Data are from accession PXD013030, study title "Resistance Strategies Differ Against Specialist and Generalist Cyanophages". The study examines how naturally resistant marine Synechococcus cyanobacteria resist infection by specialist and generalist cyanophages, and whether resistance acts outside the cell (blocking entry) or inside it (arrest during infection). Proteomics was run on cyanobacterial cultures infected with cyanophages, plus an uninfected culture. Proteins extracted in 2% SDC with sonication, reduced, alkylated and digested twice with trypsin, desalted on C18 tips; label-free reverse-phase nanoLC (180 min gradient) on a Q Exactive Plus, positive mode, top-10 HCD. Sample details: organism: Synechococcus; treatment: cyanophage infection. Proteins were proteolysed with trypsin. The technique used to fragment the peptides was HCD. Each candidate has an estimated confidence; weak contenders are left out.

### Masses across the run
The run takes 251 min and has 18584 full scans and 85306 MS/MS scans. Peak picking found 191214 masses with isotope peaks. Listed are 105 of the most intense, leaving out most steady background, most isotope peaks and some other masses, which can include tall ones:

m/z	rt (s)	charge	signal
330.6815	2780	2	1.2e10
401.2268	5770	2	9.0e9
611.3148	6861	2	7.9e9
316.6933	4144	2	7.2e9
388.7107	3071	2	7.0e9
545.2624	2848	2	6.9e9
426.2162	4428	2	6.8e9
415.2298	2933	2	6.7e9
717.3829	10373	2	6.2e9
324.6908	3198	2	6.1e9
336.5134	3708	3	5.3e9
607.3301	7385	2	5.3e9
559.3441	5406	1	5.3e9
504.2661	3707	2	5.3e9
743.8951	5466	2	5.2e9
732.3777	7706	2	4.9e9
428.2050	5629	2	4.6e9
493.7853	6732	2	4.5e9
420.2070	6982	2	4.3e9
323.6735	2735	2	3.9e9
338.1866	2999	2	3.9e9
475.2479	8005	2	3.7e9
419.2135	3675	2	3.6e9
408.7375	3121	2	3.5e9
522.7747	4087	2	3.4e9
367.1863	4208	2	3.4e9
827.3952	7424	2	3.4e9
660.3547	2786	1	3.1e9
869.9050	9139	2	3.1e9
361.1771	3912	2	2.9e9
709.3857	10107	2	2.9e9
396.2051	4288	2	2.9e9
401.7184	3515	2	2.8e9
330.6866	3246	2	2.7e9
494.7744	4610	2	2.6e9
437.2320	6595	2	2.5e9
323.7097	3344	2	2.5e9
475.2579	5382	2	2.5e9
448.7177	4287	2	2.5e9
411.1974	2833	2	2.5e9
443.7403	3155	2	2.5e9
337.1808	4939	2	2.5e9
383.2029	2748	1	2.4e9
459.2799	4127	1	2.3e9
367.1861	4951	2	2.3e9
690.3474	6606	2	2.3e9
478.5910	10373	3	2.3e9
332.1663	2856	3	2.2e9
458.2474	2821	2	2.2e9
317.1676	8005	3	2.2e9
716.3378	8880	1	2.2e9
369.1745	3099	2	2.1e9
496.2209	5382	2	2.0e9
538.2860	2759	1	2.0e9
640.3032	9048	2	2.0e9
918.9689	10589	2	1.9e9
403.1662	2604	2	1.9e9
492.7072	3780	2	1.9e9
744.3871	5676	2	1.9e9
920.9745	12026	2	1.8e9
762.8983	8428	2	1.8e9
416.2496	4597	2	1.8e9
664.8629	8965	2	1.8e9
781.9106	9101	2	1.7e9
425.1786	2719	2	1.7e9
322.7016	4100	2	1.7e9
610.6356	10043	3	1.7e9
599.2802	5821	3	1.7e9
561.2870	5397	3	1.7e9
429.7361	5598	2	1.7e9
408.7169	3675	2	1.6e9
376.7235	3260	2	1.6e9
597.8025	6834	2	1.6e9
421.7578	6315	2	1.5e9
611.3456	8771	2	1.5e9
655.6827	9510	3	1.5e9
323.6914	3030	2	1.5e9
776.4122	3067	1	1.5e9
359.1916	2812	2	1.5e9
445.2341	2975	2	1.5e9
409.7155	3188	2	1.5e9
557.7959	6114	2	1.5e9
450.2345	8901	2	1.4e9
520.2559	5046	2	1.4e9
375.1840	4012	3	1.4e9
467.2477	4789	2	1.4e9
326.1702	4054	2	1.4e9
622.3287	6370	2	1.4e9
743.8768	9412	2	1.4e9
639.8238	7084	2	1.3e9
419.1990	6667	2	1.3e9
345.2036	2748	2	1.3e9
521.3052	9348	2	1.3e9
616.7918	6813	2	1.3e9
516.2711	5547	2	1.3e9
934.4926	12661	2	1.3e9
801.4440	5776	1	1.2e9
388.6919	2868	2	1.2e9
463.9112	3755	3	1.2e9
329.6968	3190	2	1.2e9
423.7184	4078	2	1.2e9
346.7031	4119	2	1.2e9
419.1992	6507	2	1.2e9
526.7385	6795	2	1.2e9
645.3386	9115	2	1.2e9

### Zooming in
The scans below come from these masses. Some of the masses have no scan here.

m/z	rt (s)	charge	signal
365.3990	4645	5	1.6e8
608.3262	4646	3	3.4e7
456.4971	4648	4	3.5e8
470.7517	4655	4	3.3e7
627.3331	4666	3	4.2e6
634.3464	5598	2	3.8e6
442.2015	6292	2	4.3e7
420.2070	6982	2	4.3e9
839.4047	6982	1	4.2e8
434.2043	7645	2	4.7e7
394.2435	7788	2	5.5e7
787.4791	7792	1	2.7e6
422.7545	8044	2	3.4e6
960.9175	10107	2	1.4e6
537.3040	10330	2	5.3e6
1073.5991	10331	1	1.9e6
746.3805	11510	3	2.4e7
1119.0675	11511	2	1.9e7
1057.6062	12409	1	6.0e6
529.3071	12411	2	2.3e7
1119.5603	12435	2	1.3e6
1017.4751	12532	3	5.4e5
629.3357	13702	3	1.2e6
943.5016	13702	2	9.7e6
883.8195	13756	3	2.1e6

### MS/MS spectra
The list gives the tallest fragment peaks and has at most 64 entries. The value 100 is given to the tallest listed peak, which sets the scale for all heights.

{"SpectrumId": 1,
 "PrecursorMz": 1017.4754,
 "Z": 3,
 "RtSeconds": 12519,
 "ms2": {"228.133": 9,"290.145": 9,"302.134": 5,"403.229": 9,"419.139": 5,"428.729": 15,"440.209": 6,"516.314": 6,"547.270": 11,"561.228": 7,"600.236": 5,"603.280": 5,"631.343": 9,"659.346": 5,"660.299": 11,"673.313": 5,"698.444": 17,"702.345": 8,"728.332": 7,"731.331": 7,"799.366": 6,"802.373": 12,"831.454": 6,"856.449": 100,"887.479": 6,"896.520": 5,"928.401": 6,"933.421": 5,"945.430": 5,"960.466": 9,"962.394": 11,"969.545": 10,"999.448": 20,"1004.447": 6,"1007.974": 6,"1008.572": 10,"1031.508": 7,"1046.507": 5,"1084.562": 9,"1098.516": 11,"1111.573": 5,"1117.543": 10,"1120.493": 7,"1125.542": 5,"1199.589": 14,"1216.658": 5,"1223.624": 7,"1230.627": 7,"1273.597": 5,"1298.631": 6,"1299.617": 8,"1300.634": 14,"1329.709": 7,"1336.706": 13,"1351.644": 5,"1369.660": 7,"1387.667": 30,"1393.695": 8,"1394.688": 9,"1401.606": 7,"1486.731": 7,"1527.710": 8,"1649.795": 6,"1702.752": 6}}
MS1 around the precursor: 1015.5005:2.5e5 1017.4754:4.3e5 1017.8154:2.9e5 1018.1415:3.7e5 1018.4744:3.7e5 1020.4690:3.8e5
Proposed sequence: DVSMQVAAC(cam)PNVEYVSTDDIPQDIIDR (firm)
Identified fragments:
y2: 290.145
y3: 403.229
y4: 516.314
y5: 631.343
y7: 856.449
y7(2+): 428.729
y9: 1084.562
y10: 1199.589
y11: 1300.634
y12: 1387.667
y13: 1486.731
y14: 1649.795
b3: 302.134
b5: 561.228
b6: 660.299
b7: 731.331
b8: 802.373
b9: 962.394
b13: 1401.606
y12-18: 1369.660
internal QV: 228.133
internal STDD: 419.139
internal PNVEYV: 702.345

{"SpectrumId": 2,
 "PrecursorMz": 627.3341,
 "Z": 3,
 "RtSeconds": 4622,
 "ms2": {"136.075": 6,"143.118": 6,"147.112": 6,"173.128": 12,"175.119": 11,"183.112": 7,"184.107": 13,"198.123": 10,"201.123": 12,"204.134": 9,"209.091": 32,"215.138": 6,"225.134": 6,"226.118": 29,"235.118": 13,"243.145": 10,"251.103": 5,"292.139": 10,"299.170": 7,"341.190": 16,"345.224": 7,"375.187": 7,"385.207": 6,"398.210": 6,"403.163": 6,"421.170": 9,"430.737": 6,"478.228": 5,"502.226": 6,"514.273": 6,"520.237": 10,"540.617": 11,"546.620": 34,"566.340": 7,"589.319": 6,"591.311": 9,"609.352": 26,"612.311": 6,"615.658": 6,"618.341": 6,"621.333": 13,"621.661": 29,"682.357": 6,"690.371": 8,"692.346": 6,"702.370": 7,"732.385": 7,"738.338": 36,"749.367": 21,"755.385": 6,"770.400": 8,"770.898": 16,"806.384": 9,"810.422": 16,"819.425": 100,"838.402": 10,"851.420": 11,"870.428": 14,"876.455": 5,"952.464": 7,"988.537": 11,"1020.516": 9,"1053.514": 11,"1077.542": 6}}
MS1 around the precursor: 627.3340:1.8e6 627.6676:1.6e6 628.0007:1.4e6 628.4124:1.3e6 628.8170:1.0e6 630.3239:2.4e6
Proposed sequence: no peptide assigned

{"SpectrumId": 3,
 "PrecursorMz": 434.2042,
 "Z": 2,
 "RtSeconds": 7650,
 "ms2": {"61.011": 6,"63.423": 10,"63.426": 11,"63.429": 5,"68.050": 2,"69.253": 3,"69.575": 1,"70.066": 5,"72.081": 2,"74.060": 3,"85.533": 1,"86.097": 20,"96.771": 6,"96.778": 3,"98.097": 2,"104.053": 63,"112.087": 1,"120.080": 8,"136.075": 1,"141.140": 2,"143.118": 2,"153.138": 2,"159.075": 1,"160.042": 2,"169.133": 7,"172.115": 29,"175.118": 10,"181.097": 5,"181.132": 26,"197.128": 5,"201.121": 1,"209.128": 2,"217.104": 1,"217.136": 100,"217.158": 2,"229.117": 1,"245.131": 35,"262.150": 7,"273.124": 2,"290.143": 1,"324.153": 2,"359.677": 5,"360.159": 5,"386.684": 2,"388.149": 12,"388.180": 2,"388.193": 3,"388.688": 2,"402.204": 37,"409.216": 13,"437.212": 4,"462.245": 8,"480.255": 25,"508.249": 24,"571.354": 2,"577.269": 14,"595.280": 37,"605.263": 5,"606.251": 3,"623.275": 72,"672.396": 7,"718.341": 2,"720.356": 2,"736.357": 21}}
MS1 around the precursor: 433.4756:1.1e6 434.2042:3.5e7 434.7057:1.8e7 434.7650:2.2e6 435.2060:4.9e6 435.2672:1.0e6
Proposed sequence: unknown

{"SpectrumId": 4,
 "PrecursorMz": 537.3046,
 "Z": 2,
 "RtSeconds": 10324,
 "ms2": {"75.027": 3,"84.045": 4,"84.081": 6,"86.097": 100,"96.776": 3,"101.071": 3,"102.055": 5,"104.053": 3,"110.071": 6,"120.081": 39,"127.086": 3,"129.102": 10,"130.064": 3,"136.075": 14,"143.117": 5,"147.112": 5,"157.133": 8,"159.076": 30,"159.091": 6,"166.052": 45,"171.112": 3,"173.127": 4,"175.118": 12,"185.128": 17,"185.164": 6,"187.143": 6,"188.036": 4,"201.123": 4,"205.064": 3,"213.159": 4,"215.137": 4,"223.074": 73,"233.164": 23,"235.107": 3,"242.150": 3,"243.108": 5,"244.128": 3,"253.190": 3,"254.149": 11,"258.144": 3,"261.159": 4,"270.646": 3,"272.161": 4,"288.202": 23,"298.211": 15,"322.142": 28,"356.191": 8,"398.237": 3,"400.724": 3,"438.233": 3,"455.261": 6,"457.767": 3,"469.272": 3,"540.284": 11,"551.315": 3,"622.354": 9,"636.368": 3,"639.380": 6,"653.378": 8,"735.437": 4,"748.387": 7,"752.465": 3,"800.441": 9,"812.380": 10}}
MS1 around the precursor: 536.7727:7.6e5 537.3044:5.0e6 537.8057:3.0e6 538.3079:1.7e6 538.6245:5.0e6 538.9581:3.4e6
Proposed sequence: IALVNAGIVGM(ox) (firm)
Identified fragments:
y1: 166.052
y2: 223.074
y3: 322.142
b2: 185.128
b3: 298.211
b7: 639.380
b8: 752.465
y1-64: 102.055
y2-64: 159.076
y2-18: 205.064
y3-64: 258.144
b7-17: 622.354
b8-17: 735.437
a2: 157.133
internal GI-28: 143.117
internal GI: 171.112
internal LV-28: 185.164
internal LV: 213.159
internal AGI: 242.150
internal NAG: 243.108
internal NAGI: 356.191
internal ALVN: 398.237
immonium L/I: 86.097
immonium M: 104.053

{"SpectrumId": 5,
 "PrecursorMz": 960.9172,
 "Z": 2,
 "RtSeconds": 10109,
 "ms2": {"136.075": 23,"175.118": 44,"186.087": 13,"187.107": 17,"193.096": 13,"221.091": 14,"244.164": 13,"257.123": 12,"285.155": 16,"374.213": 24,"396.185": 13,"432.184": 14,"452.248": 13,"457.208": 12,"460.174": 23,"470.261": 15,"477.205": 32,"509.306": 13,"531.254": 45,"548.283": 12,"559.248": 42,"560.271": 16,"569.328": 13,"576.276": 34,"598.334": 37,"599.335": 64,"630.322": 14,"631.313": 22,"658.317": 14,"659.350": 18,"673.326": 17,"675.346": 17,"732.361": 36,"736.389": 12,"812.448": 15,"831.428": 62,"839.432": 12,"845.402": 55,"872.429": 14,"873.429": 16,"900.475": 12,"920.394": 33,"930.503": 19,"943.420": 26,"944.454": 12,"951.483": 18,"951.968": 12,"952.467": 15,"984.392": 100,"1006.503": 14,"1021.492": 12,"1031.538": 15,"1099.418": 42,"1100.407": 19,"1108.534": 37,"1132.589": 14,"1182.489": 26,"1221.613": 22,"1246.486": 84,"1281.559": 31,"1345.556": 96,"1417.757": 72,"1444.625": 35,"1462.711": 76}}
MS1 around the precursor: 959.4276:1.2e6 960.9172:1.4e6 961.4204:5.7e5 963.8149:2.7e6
Proposed sequence: no peptide assigned

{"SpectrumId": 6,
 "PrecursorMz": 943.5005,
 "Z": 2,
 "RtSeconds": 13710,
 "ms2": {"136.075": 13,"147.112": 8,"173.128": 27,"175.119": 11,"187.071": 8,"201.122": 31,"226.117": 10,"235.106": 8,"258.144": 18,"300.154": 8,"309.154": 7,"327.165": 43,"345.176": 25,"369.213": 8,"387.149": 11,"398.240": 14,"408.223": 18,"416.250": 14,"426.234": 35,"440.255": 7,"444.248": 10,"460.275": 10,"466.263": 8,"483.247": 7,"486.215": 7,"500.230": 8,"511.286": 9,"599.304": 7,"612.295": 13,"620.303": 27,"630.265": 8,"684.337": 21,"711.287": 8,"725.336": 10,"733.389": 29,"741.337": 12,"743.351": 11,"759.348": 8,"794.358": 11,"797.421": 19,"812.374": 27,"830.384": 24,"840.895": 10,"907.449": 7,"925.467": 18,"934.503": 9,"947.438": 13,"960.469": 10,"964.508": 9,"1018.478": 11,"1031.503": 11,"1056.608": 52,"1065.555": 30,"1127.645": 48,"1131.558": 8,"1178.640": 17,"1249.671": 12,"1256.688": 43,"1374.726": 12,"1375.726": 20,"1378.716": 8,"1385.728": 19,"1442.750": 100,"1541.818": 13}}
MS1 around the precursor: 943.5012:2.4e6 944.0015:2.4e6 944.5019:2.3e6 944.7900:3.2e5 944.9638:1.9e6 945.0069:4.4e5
Proposed sequence: SLGSIGEDAIPILC(cam)EALK (good)
Identified fragments:
y1: 147.112
y4: 460.275
y5: 620.303
y6: 733.389
y9: 1056.608
y10: 1127.645
y14: 1541.818
b2: 201.122
b3: 258.144
b4: 345.176
b8: 759.348
b9: 830.384
b4-18: 327.165
b8-18: 741.337
b9-18: 812.374
b10-18: 925.467
a2: 173.128
internal IGE: 300.154
internal PILC(cam)EA: 684.337

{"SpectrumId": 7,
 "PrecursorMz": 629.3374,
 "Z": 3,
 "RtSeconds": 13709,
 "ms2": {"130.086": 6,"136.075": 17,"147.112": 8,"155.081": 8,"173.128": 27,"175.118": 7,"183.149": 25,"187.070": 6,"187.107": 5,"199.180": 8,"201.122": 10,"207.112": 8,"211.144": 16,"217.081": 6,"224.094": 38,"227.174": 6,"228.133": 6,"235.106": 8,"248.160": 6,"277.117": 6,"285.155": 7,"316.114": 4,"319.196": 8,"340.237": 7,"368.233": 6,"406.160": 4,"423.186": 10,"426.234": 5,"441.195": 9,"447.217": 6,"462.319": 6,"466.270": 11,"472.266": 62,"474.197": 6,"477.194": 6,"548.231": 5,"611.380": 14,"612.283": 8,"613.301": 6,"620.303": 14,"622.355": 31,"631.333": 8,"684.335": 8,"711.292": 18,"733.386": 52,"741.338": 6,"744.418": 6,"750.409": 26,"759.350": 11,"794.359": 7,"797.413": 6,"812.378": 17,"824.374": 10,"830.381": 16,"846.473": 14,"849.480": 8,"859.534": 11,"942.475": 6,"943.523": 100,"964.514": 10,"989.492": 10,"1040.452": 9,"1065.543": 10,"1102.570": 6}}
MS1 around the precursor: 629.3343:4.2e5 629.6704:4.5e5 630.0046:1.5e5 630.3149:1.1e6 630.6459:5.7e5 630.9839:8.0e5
Same neutral mass as scan 6, in a different charge state and at about the same time. Shared peaks include scan 6's b2, b8, b9, y1, y5 and y6.
Proposed sequence: SLGSIGEDAIPILC(cam)EALK (good)
Identified fragments:
y1: 147.112
y5: 620.303
y6: 733.386
y7: 846.473
y8: 943.523
y8(2+): 472.266
b2: 201.122
b8: 759.350
b9: 830.381
y1-17: 130.086
b8-18: 741.338
b9-18: 812.378
a2: 173.128
internal IP-28: 183.149
internal GE: 187.070
internal IL-28: 199.180
internal IP: 211.144
internal IL: 227.174
internal EDA: 316.114
internal LC(cam)EA: 474.197
internal PILC(cam)E: 613.301
internal PILC(cam)EA: 684.335

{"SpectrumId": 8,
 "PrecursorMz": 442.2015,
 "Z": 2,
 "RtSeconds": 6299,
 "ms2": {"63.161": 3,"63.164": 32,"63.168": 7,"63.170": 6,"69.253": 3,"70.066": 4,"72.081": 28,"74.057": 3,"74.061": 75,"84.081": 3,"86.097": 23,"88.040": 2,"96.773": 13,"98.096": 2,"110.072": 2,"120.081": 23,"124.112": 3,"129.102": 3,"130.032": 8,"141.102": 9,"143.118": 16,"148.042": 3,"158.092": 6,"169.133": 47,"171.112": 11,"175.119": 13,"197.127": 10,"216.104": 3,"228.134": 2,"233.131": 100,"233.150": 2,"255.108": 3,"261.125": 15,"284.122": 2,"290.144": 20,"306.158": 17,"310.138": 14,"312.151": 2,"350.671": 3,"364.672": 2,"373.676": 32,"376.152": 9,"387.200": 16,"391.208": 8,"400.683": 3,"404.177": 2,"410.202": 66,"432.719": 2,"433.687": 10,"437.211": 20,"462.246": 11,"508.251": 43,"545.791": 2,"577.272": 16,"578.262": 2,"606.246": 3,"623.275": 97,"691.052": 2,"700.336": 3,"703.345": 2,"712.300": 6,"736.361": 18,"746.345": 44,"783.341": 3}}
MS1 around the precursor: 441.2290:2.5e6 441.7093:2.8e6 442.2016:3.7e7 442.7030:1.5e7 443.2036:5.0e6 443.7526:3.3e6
Proposed sequence: M(ox)LDAFS(fo)R (good)
Identified fragments:
y1: 175.119
y2: 290.144
y3: 437.211
y4: 508.251
y5: 623.275
y6: 736.361
b2: 261.125
b3: 376.152
y1-17: 158.092
y5-17: 606.246
b2-64: 197.127
b3-64: 312.151
a2: 233.131
prec-64(2+): 410.202
prec-17(2+): 433.687
immonium L/I: 86.097
immonium D: 88.040
immonium F: 120.081

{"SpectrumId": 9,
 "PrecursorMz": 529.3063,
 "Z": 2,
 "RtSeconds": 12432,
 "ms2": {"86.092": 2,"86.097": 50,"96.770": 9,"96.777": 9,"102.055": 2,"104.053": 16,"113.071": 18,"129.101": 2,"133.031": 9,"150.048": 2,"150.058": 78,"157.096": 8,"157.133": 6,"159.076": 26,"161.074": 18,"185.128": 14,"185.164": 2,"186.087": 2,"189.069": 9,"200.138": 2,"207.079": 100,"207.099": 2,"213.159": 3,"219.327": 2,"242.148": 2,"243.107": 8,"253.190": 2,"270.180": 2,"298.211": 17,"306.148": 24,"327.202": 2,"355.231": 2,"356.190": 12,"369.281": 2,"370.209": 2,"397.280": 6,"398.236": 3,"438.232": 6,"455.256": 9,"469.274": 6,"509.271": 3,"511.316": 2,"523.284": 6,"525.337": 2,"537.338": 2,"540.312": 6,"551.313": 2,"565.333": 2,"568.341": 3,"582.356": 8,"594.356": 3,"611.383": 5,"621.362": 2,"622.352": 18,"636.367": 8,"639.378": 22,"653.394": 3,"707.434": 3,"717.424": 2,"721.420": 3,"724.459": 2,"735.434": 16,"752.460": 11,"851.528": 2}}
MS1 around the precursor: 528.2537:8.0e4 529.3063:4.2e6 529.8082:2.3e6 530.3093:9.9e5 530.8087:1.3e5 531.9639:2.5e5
Compared with scan 4, this peptide measures about 16.00 Da lighter. Shared peaks include that scan's b2, b3, b7 and b8. Shifted by that mass: that scan's y1 to 150.058, y2 to 207.079, y3 to 306.148.
Proposed sequence: IALVNAGIVGM (firm)
Identified fragments:
y1: 150.058
y2: 207.079
y3: 306.148
b2: 185.128
b3: 298.211
b4: 397.280
b5: 511.316
b6: 582.356
b7: 639.378
b8: 752.460
b9: 851.528
y2-18: 189.069
b6-17: 565.333
b7-18: 621.362
b7-17: 622.352
b8-17: 735.434
a2: 157.133
a4: 369.281
a7: 611.383
internal VG-28: 129.101
internal VG: 157.096
internal LV-28: 185.164
internal NA: 186.087
internal LV: 213.159
internal AGI: 242.148
internal NAG: 243.107
internal GIV: 270.180
internal LVN: 327.202
internal NAGI: 356.190
internal ALVN: 398.236
immonium L/I: 86.097
immonium M: 104.053

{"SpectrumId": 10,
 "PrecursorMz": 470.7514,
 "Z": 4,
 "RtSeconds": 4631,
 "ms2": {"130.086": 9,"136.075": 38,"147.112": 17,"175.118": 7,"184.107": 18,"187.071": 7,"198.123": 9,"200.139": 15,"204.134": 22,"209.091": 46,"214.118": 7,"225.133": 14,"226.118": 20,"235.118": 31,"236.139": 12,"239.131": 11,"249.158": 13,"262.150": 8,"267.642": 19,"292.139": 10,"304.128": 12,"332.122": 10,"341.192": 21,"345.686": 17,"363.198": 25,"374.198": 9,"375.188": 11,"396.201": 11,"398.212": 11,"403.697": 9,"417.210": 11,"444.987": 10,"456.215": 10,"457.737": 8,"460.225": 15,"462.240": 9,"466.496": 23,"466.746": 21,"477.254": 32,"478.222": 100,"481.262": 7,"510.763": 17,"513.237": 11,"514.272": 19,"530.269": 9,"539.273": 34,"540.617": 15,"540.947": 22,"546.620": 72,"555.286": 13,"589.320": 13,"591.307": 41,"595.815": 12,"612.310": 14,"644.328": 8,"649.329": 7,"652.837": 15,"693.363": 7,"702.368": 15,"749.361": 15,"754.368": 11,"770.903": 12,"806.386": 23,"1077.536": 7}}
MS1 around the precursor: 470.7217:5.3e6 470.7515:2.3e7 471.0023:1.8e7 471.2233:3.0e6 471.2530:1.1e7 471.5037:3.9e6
Proposed sequence: NKPHVNIGTIGH(cam)VDHGK (tentative); alternatively NKPHVNIGTIGHVDH(cam)GK (speculative); alternatively NKPHVNIGTIGHVD(cam)HGK (speculative)
Too few site-determining ions to place the modification firmly.
Identified fragments (first sequence):
y1: 147.112
y2: 204.134
y3: 341.192
y4: 456.215
y5: 555.286
y6: 749.361
y6(2+): 375.188
y7: 806.386
y7(2+): 403.697
y9(2+): 510.763
y10: 1077.536
y10(2+): 539.273
y11(2+): 595.815
y12(2+): 652.837
y13(2+): 702.368
y14(2+): 770.903
y14(3+): 514.272
y15(3+): 546.620
y16(3+): 589.320
b4: 477.254
b4(2+): 239.131
b6(2+): 345.686
b9(2+): 481.262
y1-17: 130.086
y10-18(2+): 530.269
y12-17(2+): 644.328
y13-18(2+): 693.363
b2-18: 225.133
b2-17: 226.118
b4-17: 460.225
prec-17(4+): 466.496
internal VN: 214.118
internal PH: 235.118
prec-17(4+)+i: 466.746

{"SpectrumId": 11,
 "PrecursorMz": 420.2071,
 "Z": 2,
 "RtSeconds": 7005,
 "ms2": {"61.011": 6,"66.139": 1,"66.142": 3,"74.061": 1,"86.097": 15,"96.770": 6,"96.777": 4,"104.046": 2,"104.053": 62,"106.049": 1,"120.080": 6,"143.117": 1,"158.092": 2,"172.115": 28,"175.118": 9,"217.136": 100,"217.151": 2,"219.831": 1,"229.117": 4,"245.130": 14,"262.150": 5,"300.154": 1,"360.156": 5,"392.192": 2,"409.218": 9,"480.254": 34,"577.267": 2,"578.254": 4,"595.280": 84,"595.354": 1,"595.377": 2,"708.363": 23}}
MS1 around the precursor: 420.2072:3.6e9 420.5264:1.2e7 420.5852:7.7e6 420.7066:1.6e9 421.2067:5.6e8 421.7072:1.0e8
Proposed sequence: MLDAFSR (firm)
Identified fragments:
y1: 175.118
y2: 262.150
y3: 409.218
y4: 480.254
y5: 595.280
y6: 708.363
b2: 245.130
b3: 360.156
b5: 578.254
y1-17: 158.092
y3-17: 392.192
y5-18: 577.267
a2: 217.136
internal LD: 229.117
internal LDA: 300.154
immonium L/I: 86.097
immonium M: 104.053
immonium F: 120.080

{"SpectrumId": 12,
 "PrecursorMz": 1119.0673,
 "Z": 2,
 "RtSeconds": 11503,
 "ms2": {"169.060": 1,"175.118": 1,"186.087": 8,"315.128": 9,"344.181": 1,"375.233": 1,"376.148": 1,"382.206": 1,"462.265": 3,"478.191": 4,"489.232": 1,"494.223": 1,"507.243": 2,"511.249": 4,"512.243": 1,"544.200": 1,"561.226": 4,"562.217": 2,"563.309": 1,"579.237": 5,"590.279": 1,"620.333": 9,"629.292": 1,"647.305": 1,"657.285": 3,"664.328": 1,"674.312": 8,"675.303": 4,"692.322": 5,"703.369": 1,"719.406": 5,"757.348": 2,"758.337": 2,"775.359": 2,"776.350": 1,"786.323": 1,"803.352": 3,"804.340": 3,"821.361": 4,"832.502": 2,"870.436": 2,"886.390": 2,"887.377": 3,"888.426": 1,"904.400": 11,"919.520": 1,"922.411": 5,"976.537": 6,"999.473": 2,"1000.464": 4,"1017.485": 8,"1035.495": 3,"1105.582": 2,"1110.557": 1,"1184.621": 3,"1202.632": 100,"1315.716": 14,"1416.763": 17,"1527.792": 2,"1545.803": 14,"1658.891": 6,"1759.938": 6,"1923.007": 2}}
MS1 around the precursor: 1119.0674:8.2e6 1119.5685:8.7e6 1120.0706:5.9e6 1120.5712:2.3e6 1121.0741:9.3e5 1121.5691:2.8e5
Proposed sequence: NAEYTLETLPEGSIVGTSSLR (firm)
Identified fragments:
y1: 175.118
y3: 375.233
y4: 462.265
y5: 563.309
y6: 620.333
y7: 719.406
y9: 919.520
y10: 976.537
y11: 1105.582
y12: 1202.632
y13: 1315.716
y14: 1416.763
y15: 1545.803
y16: 1658.891
y17: 1759.938
y18: 1923.007
b2: 186.087
b3: 315.128
b4: 478.191
b5: 579.237
b6: 692.322
b7: 821.361
b8: 922.411
b9: 1035.495
y12-18: 1184.621
y15-18: 1527.792
b2-17: 169.060
b5-18: 561.226
b5-17: 562.217
b6-18: 674.312
b7-18: 803.352
b7-17: 804.340
b8-18: 904.400
b9-18: 1017.485
a6: 664.328
prec-17(2+): 1110.557
internal TLE: 344.181
internal EYTL: 507.243

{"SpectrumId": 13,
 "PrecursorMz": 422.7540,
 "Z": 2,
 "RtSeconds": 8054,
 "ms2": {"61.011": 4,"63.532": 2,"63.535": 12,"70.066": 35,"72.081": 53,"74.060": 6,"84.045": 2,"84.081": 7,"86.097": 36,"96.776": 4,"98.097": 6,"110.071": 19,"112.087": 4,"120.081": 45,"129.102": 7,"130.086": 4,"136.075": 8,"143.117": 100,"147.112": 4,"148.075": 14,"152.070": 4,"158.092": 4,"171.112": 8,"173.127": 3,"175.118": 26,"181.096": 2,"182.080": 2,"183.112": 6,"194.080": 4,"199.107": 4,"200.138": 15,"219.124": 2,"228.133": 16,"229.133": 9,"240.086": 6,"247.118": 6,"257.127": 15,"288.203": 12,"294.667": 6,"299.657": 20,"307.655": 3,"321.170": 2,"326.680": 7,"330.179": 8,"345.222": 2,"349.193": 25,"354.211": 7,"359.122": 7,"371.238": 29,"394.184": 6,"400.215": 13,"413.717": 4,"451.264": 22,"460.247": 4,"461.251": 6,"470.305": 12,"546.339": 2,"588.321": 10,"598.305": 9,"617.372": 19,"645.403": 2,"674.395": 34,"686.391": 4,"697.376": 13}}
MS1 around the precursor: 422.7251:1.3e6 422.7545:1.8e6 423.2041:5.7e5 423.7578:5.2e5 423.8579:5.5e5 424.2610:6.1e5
Proposed sequence: (cam)-LGFVPVR (good)
Identified fragments:
y1: 175.118
y3: 371.238
y4: 470.305
y5: 617.372
y6: 674.395
b1: 171.112
b2: 228.133
y1-17: 158.092
y3-17: 354.211
a1: 143.117
a2: 200.138
immonium P: 70.066
immonium V: 72.081
immonium L/I: 86.097
immonium R-17: 112.087
immonium F: 120.081

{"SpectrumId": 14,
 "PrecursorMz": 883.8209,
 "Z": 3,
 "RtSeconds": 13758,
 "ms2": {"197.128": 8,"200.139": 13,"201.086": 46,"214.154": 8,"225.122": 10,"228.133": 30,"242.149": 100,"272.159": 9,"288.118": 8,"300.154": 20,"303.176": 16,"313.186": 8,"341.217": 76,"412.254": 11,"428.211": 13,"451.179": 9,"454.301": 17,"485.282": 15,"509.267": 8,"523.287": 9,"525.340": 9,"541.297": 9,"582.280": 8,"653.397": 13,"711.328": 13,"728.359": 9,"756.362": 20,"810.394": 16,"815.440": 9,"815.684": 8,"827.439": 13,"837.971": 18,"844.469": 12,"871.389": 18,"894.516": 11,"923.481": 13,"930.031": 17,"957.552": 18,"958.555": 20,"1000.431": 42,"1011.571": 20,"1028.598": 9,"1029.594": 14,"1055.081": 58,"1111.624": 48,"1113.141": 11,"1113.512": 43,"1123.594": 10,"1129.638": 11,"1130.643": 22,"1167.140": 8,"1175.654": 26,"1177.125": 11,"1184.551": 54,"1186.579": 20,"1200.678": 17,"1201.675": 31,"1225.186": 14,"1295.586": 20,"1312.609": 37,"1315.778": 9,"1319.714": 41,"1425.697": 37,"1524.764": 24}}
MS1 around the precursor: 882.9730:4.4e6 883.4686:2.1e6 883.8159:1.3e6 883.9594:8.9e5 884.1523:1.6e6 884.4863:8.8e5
Proposed sequence: AEVQLSYAIGVAKPVSILVESFGSGK (firm)
Identified fragments:
y6: 582.280
y7: 711.328
y8: 810.394
y9: 923.481
y11: 1123.594
y13: 1319.714
y17(2+): 837.971
y18(2+): 894.516
y19(2+): 930.031
y20(2+): 1011.571
y21(2+): 1055.081
y22(2+): 1111.624
y23(2+): 1175.654
y24(2+): 1225.186
b2: 201.086
b3: 300.154
b4: 428.211
b5: 541.297
y23-17(2+): 1167.140
b5-18: 523.287
a3: 272.159
internal GVA: 228.133
internal AIG: 242.149
internal VQL: 341.217
internal KPVS: 412.254

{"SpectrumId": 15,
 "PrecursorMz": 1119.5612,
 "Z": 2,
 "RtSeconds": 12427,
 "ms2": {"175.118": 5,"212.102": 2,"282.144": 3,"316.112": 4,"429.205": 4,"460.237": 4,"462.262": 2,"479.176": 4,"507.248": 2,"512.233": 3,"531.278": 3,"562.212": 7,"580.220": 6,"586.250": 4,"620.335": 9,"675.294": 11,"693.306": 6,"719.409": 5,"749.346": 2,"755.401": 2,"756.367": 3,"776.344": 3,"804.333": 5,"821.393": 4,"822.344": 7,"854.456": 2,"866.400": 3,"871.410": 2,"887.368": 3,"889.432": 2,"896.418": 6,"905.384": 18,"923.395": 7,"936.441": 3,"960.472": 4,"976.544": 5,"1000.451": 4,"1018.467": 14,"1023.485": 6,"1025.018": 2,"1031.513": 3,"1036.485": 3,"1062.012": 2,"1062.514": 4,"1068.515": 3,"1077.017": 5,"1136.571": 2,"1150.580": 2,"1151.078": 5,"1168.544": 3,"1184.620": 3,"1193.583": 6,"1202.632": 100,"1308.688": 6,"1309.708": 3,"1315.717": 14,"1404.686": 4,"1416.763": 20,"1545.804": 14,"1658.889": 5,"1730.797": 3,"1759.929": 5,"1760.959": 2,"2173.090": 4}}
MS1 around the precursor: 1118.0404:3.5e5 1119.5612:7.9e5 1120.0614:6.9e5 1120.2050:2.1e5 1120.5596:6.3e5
Against scan 12, this peptide measures about 0.99 Da heavier. The peaks in common include scan 12's y6, y10, y12, y13, y14, y15, y16 and y17. Shifted by that mass: scan 12's b3 to 316.112, b4 to 479.176, b5 to 580.220, b6 to 693.306, b7 to 822.344.
Proposed sequence: N(deam)AEYTLETLPEGSIVGTSSLR (firm)
Identified fragments:
y1: 175.118
y4: 462.262
y6: 620.335
y10: 976.544
y12: 1202.632
y13: 1315.717
y14: 1416.763
y15: 1545.804
y16: 1658.889
y17: 1759.929
b3: 316.112
b4: 479.176
b5: 580.220
b6: 693.306
b7: 822.344
b8: 923.395
b9: 1036.485
y12-18: 1184.620
b5-18: 562.212
b6-18: 675.294
b7-18: 804.333
b8-18: 905.384
b9-18: 1018.467

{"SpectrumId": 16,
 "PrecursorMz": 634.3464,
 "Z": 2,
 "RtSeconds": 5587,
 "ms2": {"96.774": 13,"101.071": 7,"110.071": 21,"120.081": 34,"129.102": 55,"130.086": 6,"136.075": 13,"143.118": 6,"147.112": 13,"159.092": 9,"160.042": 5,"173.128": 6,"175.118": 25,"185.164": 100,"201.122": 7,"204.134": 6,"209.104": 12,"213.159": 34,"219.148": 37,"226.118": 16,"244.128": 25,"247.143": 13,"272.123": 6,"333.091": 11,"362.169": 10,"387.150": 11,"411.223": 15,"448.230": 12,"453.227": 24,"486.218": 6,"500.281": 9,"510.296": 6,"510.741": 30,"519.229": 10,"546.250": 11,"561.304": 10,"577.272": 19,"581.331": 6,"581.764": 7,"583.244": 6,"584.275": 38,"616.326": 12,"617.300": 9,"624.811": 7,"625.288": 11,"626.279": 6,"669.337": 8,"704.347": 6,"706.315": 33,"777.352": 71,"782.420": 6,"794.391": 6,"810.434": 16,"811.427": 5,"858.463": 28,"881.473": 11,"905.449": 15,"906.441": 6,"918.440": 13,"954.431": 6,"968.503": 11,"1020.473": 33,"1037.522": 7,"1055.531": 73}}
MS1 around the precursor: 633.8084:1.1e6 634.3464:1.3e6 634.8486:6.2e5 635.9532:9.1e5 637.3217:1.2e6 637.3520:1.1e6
Proposed sequence: LVSSATQAVYTK (firm)
Identified fragments:
y1: 147.112
y3: 411.223
y4: 510.296
y5: 581.331
y7: 810.434
y8: 881.473
y9: 968.503
y10: 1055.531
b2: 213.159
y1-18: 129.102
y1-17: 130.086
y10-18: 1037.522
a2: 185.164
immonium Q: 101.071
immonium Y: 136.075

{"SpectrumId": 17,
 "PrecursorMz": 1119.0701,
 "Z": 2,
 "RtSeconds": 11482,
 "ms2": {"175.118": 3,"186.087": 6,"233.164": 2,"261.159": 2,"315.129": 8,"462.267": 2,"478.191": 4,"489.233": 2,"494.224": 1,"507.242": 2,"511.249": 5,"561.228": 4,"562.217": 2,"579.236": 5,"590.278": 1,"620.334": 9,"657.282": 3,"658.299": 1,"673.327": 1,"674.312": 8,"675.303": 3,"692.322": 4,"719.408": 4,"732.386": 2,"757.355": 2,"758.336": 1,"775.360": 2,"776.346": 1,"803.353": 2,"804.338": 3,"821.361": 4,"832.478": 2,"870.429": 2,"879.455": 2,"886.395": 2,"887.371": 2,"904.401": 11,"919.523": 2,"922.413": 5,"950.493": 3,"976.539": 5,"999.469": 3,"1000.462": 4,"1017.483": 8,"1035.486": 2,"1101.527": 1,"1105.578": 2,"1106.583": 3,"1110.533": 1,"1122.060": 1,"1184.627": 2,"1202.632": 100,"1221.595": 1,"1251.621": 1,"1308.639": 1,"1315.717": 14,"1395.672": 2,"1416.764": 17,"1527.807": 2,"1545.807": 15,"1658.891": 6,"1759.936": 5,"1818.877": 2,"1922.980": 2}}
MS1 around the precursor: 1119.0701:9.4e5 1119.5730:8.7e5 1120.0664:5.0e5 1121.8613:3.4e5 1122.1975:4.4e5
Same precursor as scan 12 and at about the same time. The peaks in common include scan 12's y10, y11, y12, y13, y14, y15, y16 and y17.
Proposed sequence: NAEYTLETLPEGSIVGTSSLR (firm)
Identified fragments:
y1: 175.118
y4: 462.267
y6: 620.334
y7: 719.408
y8: 832.478
y9: 919.523
y10: 976.539
y11: 1105.578
y12: 1202.632
y13: 1315.717
y14: 1416.764
y15: 1545.807
y16: 1658.891
y17: 1759.936
b2: 186.087
b3: 315.129
b4: 478.191
b5: 579.236
b6: 692.322
b7: 821.361
b8: 922.413
b9: 1035.486
y12-18: 1184.627
y15-18: 1527.807
b5-18: 561.228
b5-17: 562.217
b6-18: 674.312
b6-17: 675.303
b7-18: 803.353
b7-17: 804.338
b8-18: 904.401
b9-18: 1017.483
internal EYTL: 507.242
y11+i: 1106.583

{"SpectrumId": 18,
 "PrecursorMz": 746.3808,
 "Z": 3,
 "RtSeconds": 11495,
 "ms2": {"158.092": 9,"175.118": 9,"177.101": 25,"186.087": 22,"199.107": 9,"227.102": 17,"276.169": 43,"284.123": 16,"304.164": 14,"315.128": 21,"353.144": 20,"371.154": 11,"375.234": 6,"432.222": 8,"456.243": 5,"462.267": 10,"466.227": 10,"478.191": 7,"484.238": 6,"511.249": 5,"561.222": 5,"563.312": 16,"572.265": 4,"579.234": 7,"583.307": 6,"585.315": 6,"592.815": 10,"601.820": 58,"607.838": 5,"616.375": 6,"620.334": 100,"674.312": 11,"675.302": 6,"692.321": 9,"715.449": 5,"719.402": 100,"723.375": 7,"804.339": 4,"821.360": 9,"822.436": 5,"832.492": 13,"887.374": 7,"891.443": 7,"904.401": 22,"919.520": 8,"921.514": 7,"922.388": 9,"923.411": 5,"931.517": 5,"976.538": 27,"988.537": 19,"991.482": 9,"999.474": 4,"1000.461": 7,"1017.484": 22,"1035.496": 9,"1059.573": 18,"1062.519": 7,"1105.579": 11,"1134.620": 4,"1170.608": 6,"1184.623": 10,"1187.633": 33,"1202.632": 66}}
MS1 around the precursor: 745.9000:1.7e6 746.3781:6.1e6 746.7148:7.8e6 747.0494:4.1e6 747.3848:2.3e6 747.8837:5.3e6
Same neutral mass as scan 12, at another charge and at about the same time. Shared peaks include scan 12's y4, y5, y6, y7, y9, y10, y11 and y12.
Proposed sequence: NAEYTLETLPEGSIVGTSSLR (firm)
Identified fragments:
y1: 175.118
y3: 375.234
y4: 462.267
y5: 563.312
y6: 620.334
y7: 719.402
y8: 832.492
y9: 919.520
y10: 976.538
y11: 1105.579
y12: 1202.632
y12(2+): 601.820
b2: 186.087
b3: 315.128
b4: 478.191
b5: 579.234
b6: 692.321
b7: 821.360
b9: 1035.496
y12-18: 1184.623
y12-18(2+): 592.815
b5-18: 561.222
b6-18: 674.312
b6-17: 675.302
b7-17: 804.339
b8-18: 904.401
b9-18: 1017.484
a2: 158.092
internal PE-28: 199.107
internal PE: 227.102
internal PEG: 284.123
internal PEGS: 371.154
internal PEGSI: 484.238
internal PEGSIV: 583.307

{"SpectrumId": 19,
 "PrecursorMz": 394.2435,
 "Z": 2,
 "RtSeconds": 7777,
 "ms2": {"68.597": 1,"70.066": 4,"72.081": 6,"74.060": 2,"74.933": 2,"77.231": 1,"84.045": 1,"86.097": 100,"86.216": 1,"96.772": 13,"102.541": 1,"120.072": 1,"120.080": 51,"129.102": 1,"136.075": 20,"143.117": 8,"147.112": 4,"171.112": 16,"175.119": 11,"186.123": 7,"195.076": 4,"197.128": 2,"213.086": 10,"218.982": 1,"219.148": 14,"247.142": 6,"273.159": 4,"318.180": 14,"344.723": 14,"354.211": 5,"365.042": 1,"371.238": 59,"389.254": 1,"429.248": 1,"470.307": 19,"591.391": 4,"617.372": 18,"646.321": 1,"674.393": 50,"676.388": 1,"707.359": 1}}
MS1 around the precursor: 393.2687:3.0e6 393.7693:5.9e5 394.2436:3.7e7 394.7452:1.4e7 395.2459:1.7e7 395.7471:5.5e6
Relative to scan 13, the neutral mass is about 57.02 Da lighter. Shared peaks include scan 13's y1, y3, y4, y5 and y6. Moved by the same mass: scan 13's b2 to 171.112.
Proposed sequence: LGFVPVR (firm)
Identified fragments:
y1: 175.119
y3: 371.238
y4: 470.307
y5: 617.372
y6: 674.393
b2: 171.112
b3: 318.180
y3-17: 354.211
a2: 143.117
internal VP: 197.128
internal FV-28: 219.148
internal FV: 247.142
immonium P: 70.066
immonium V: 72.081
immonium L/I: 86.097
immonium F: 120.080

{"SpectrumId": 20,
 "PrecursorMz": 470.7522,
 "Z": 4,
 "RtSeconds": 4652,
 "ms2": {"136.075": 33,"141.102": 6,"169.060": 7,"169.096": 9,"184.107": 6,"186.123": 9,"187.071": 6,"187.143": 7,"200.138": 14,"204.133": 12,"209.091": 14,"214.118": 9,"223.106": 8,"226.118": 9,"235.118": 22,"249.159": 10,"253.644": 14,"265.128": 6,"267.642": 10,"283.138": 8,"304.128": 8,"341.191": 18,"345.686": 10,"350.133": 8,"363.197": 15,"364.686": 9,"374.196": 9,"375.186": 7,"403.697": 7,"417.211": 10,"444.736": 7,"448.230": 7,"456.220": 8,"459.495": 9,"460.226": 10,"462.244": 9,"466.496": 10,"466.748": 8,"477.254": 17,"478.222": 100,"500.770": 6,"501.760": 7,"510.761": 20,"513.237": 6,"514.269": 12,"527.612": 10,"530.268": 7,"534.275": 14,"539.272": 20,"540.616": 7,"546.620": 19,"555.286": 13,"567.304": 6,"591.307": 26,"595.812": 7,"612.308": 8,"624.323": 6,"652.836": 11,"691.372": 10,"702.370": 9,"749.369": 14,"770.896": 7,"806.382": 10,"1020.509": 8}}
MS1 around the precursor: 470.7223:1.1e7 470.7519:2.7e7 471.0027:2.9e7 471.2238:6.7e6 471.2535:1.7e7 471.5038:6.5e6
Proposed sequence: unidentified

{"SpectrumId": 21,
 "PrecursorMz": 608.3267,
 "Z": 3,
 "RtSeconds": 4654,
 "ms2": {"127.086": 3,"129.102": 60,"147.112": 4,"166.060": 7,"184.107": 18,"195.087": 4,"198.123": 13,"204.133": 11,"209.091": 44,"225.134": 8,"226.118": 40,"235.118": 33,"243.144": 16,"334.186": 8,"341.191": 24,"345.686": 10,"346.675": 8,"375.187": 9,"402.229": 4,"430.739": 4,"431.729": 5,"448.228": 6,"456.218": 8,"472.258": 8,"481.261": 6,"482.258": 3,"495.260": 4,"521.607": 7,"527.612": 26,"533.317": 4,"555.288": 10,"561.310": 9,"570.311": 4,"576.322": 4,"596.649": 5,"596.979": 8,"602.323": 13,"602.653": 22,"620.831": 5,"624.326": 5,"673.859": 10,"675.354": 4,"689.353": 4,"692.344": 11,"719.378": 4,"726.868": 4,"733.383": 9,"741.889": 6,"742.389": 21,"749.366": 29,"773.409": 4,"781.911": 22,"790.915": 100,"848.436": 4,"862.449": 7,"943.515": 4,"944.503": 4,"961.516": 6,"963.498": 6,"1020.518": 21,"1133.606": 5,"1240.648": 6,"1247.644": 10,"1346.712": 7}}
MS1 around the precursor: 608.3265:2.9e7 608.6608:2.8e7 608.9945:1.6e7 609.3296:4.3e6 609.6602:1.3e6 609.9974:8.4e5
Proposed sequence: NKPHVNIGTIGHVDHGK (firm)
Identified fragments:
y1: 147.112
y2: 204.133
y3: 341.191
y4: 456.218
y5: 555.288
y6: 692.344
y6(2+): 346.675
y7: 749.366
y7(2+): 375.187
y8: 862.449
y8(2+): 431.729
y9: 963.498
y10: 1020.518
y11: 1133.606
y12: 1247.644
y12(2+): 624.326
y13: 1346.712
y13(2+): 673.859
y14(2+): 742.389
y14(3+): 495.260
y15(2+): 790.915
y15(3+): 527.612
y16(3+): 570.311
b2: 243.144
b5: 576.322
b6(2+): 345.686
b7(2+): 402.229
b8(2+): 430.739
b9: 961.516
b9(2+): 481.261
b14(2+): 741.889
y1-18: 129.102
y15-18(2+): 781.911
b2-18: 225.134
b2-17: 226.118
b9-18: 943.515
b9-18(2+): 472.258
b14-17(2+): 733.383
prec-18(3+): 602.323
prec-17(3+): 602.653
internal GH: 195.087
internal PH: 235.118
internal PHV: 334.186
internal PHVN: 448.228
internal PHVNI: 561.310

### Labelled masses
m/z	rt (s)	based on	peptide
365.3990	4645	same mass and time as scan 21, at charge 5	NKPHVNIGTIGHVDHGK
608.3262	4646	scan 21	NKPHVNIGTIGHVDHGK
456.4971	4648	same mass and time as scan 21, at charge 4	NKPHVNIGTIGHVDHGK
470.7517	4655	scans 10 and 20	NKPHVNIGTIGH(cam)VDHGK (only a guess)
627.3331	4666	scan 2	unknown
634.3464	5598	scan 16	LVSSATQAVYTK
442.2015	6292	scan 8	M(ox)LDAFS(fo)R
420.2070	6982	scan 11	MLDAFSR
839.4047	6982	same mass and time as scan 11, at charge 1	MLDAFSR
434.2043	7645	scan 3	unknown
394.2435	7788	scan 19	LGFVPVR
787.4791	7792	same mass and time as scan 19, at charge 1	LGFVPVR
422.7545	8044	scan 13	(cam)-LGFVPVR
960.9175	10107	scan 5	unknown
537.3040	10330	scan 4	IALVNAGIVGM(ox)
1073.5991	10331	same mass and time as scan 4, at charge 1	IALVNAGIVGM(ox)
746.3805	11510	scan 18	NAEYTLETLPEGSIVGTSSLR
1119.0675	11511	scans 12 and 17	NAEYTLETLPEGSIVGTSSLR
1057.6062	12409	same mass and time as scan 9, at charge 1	IALVNAGIVGM
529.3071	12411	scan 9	IALVNAGIVGM
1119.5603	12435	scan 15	N(deam)AEYTLETLPEGSIVGTSSLR
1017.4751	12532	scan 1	DVSMQVAAC(cam)PNVEYVSTDDIPQDIIDR
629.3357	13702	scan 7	SLGSIGEDAIPILC(cam)EALK
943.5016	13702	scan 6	SLGSIGEDAIPILC(cam)EALK
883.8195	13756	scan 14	AEVQLSYAIGVAKPVSILVESFGSGK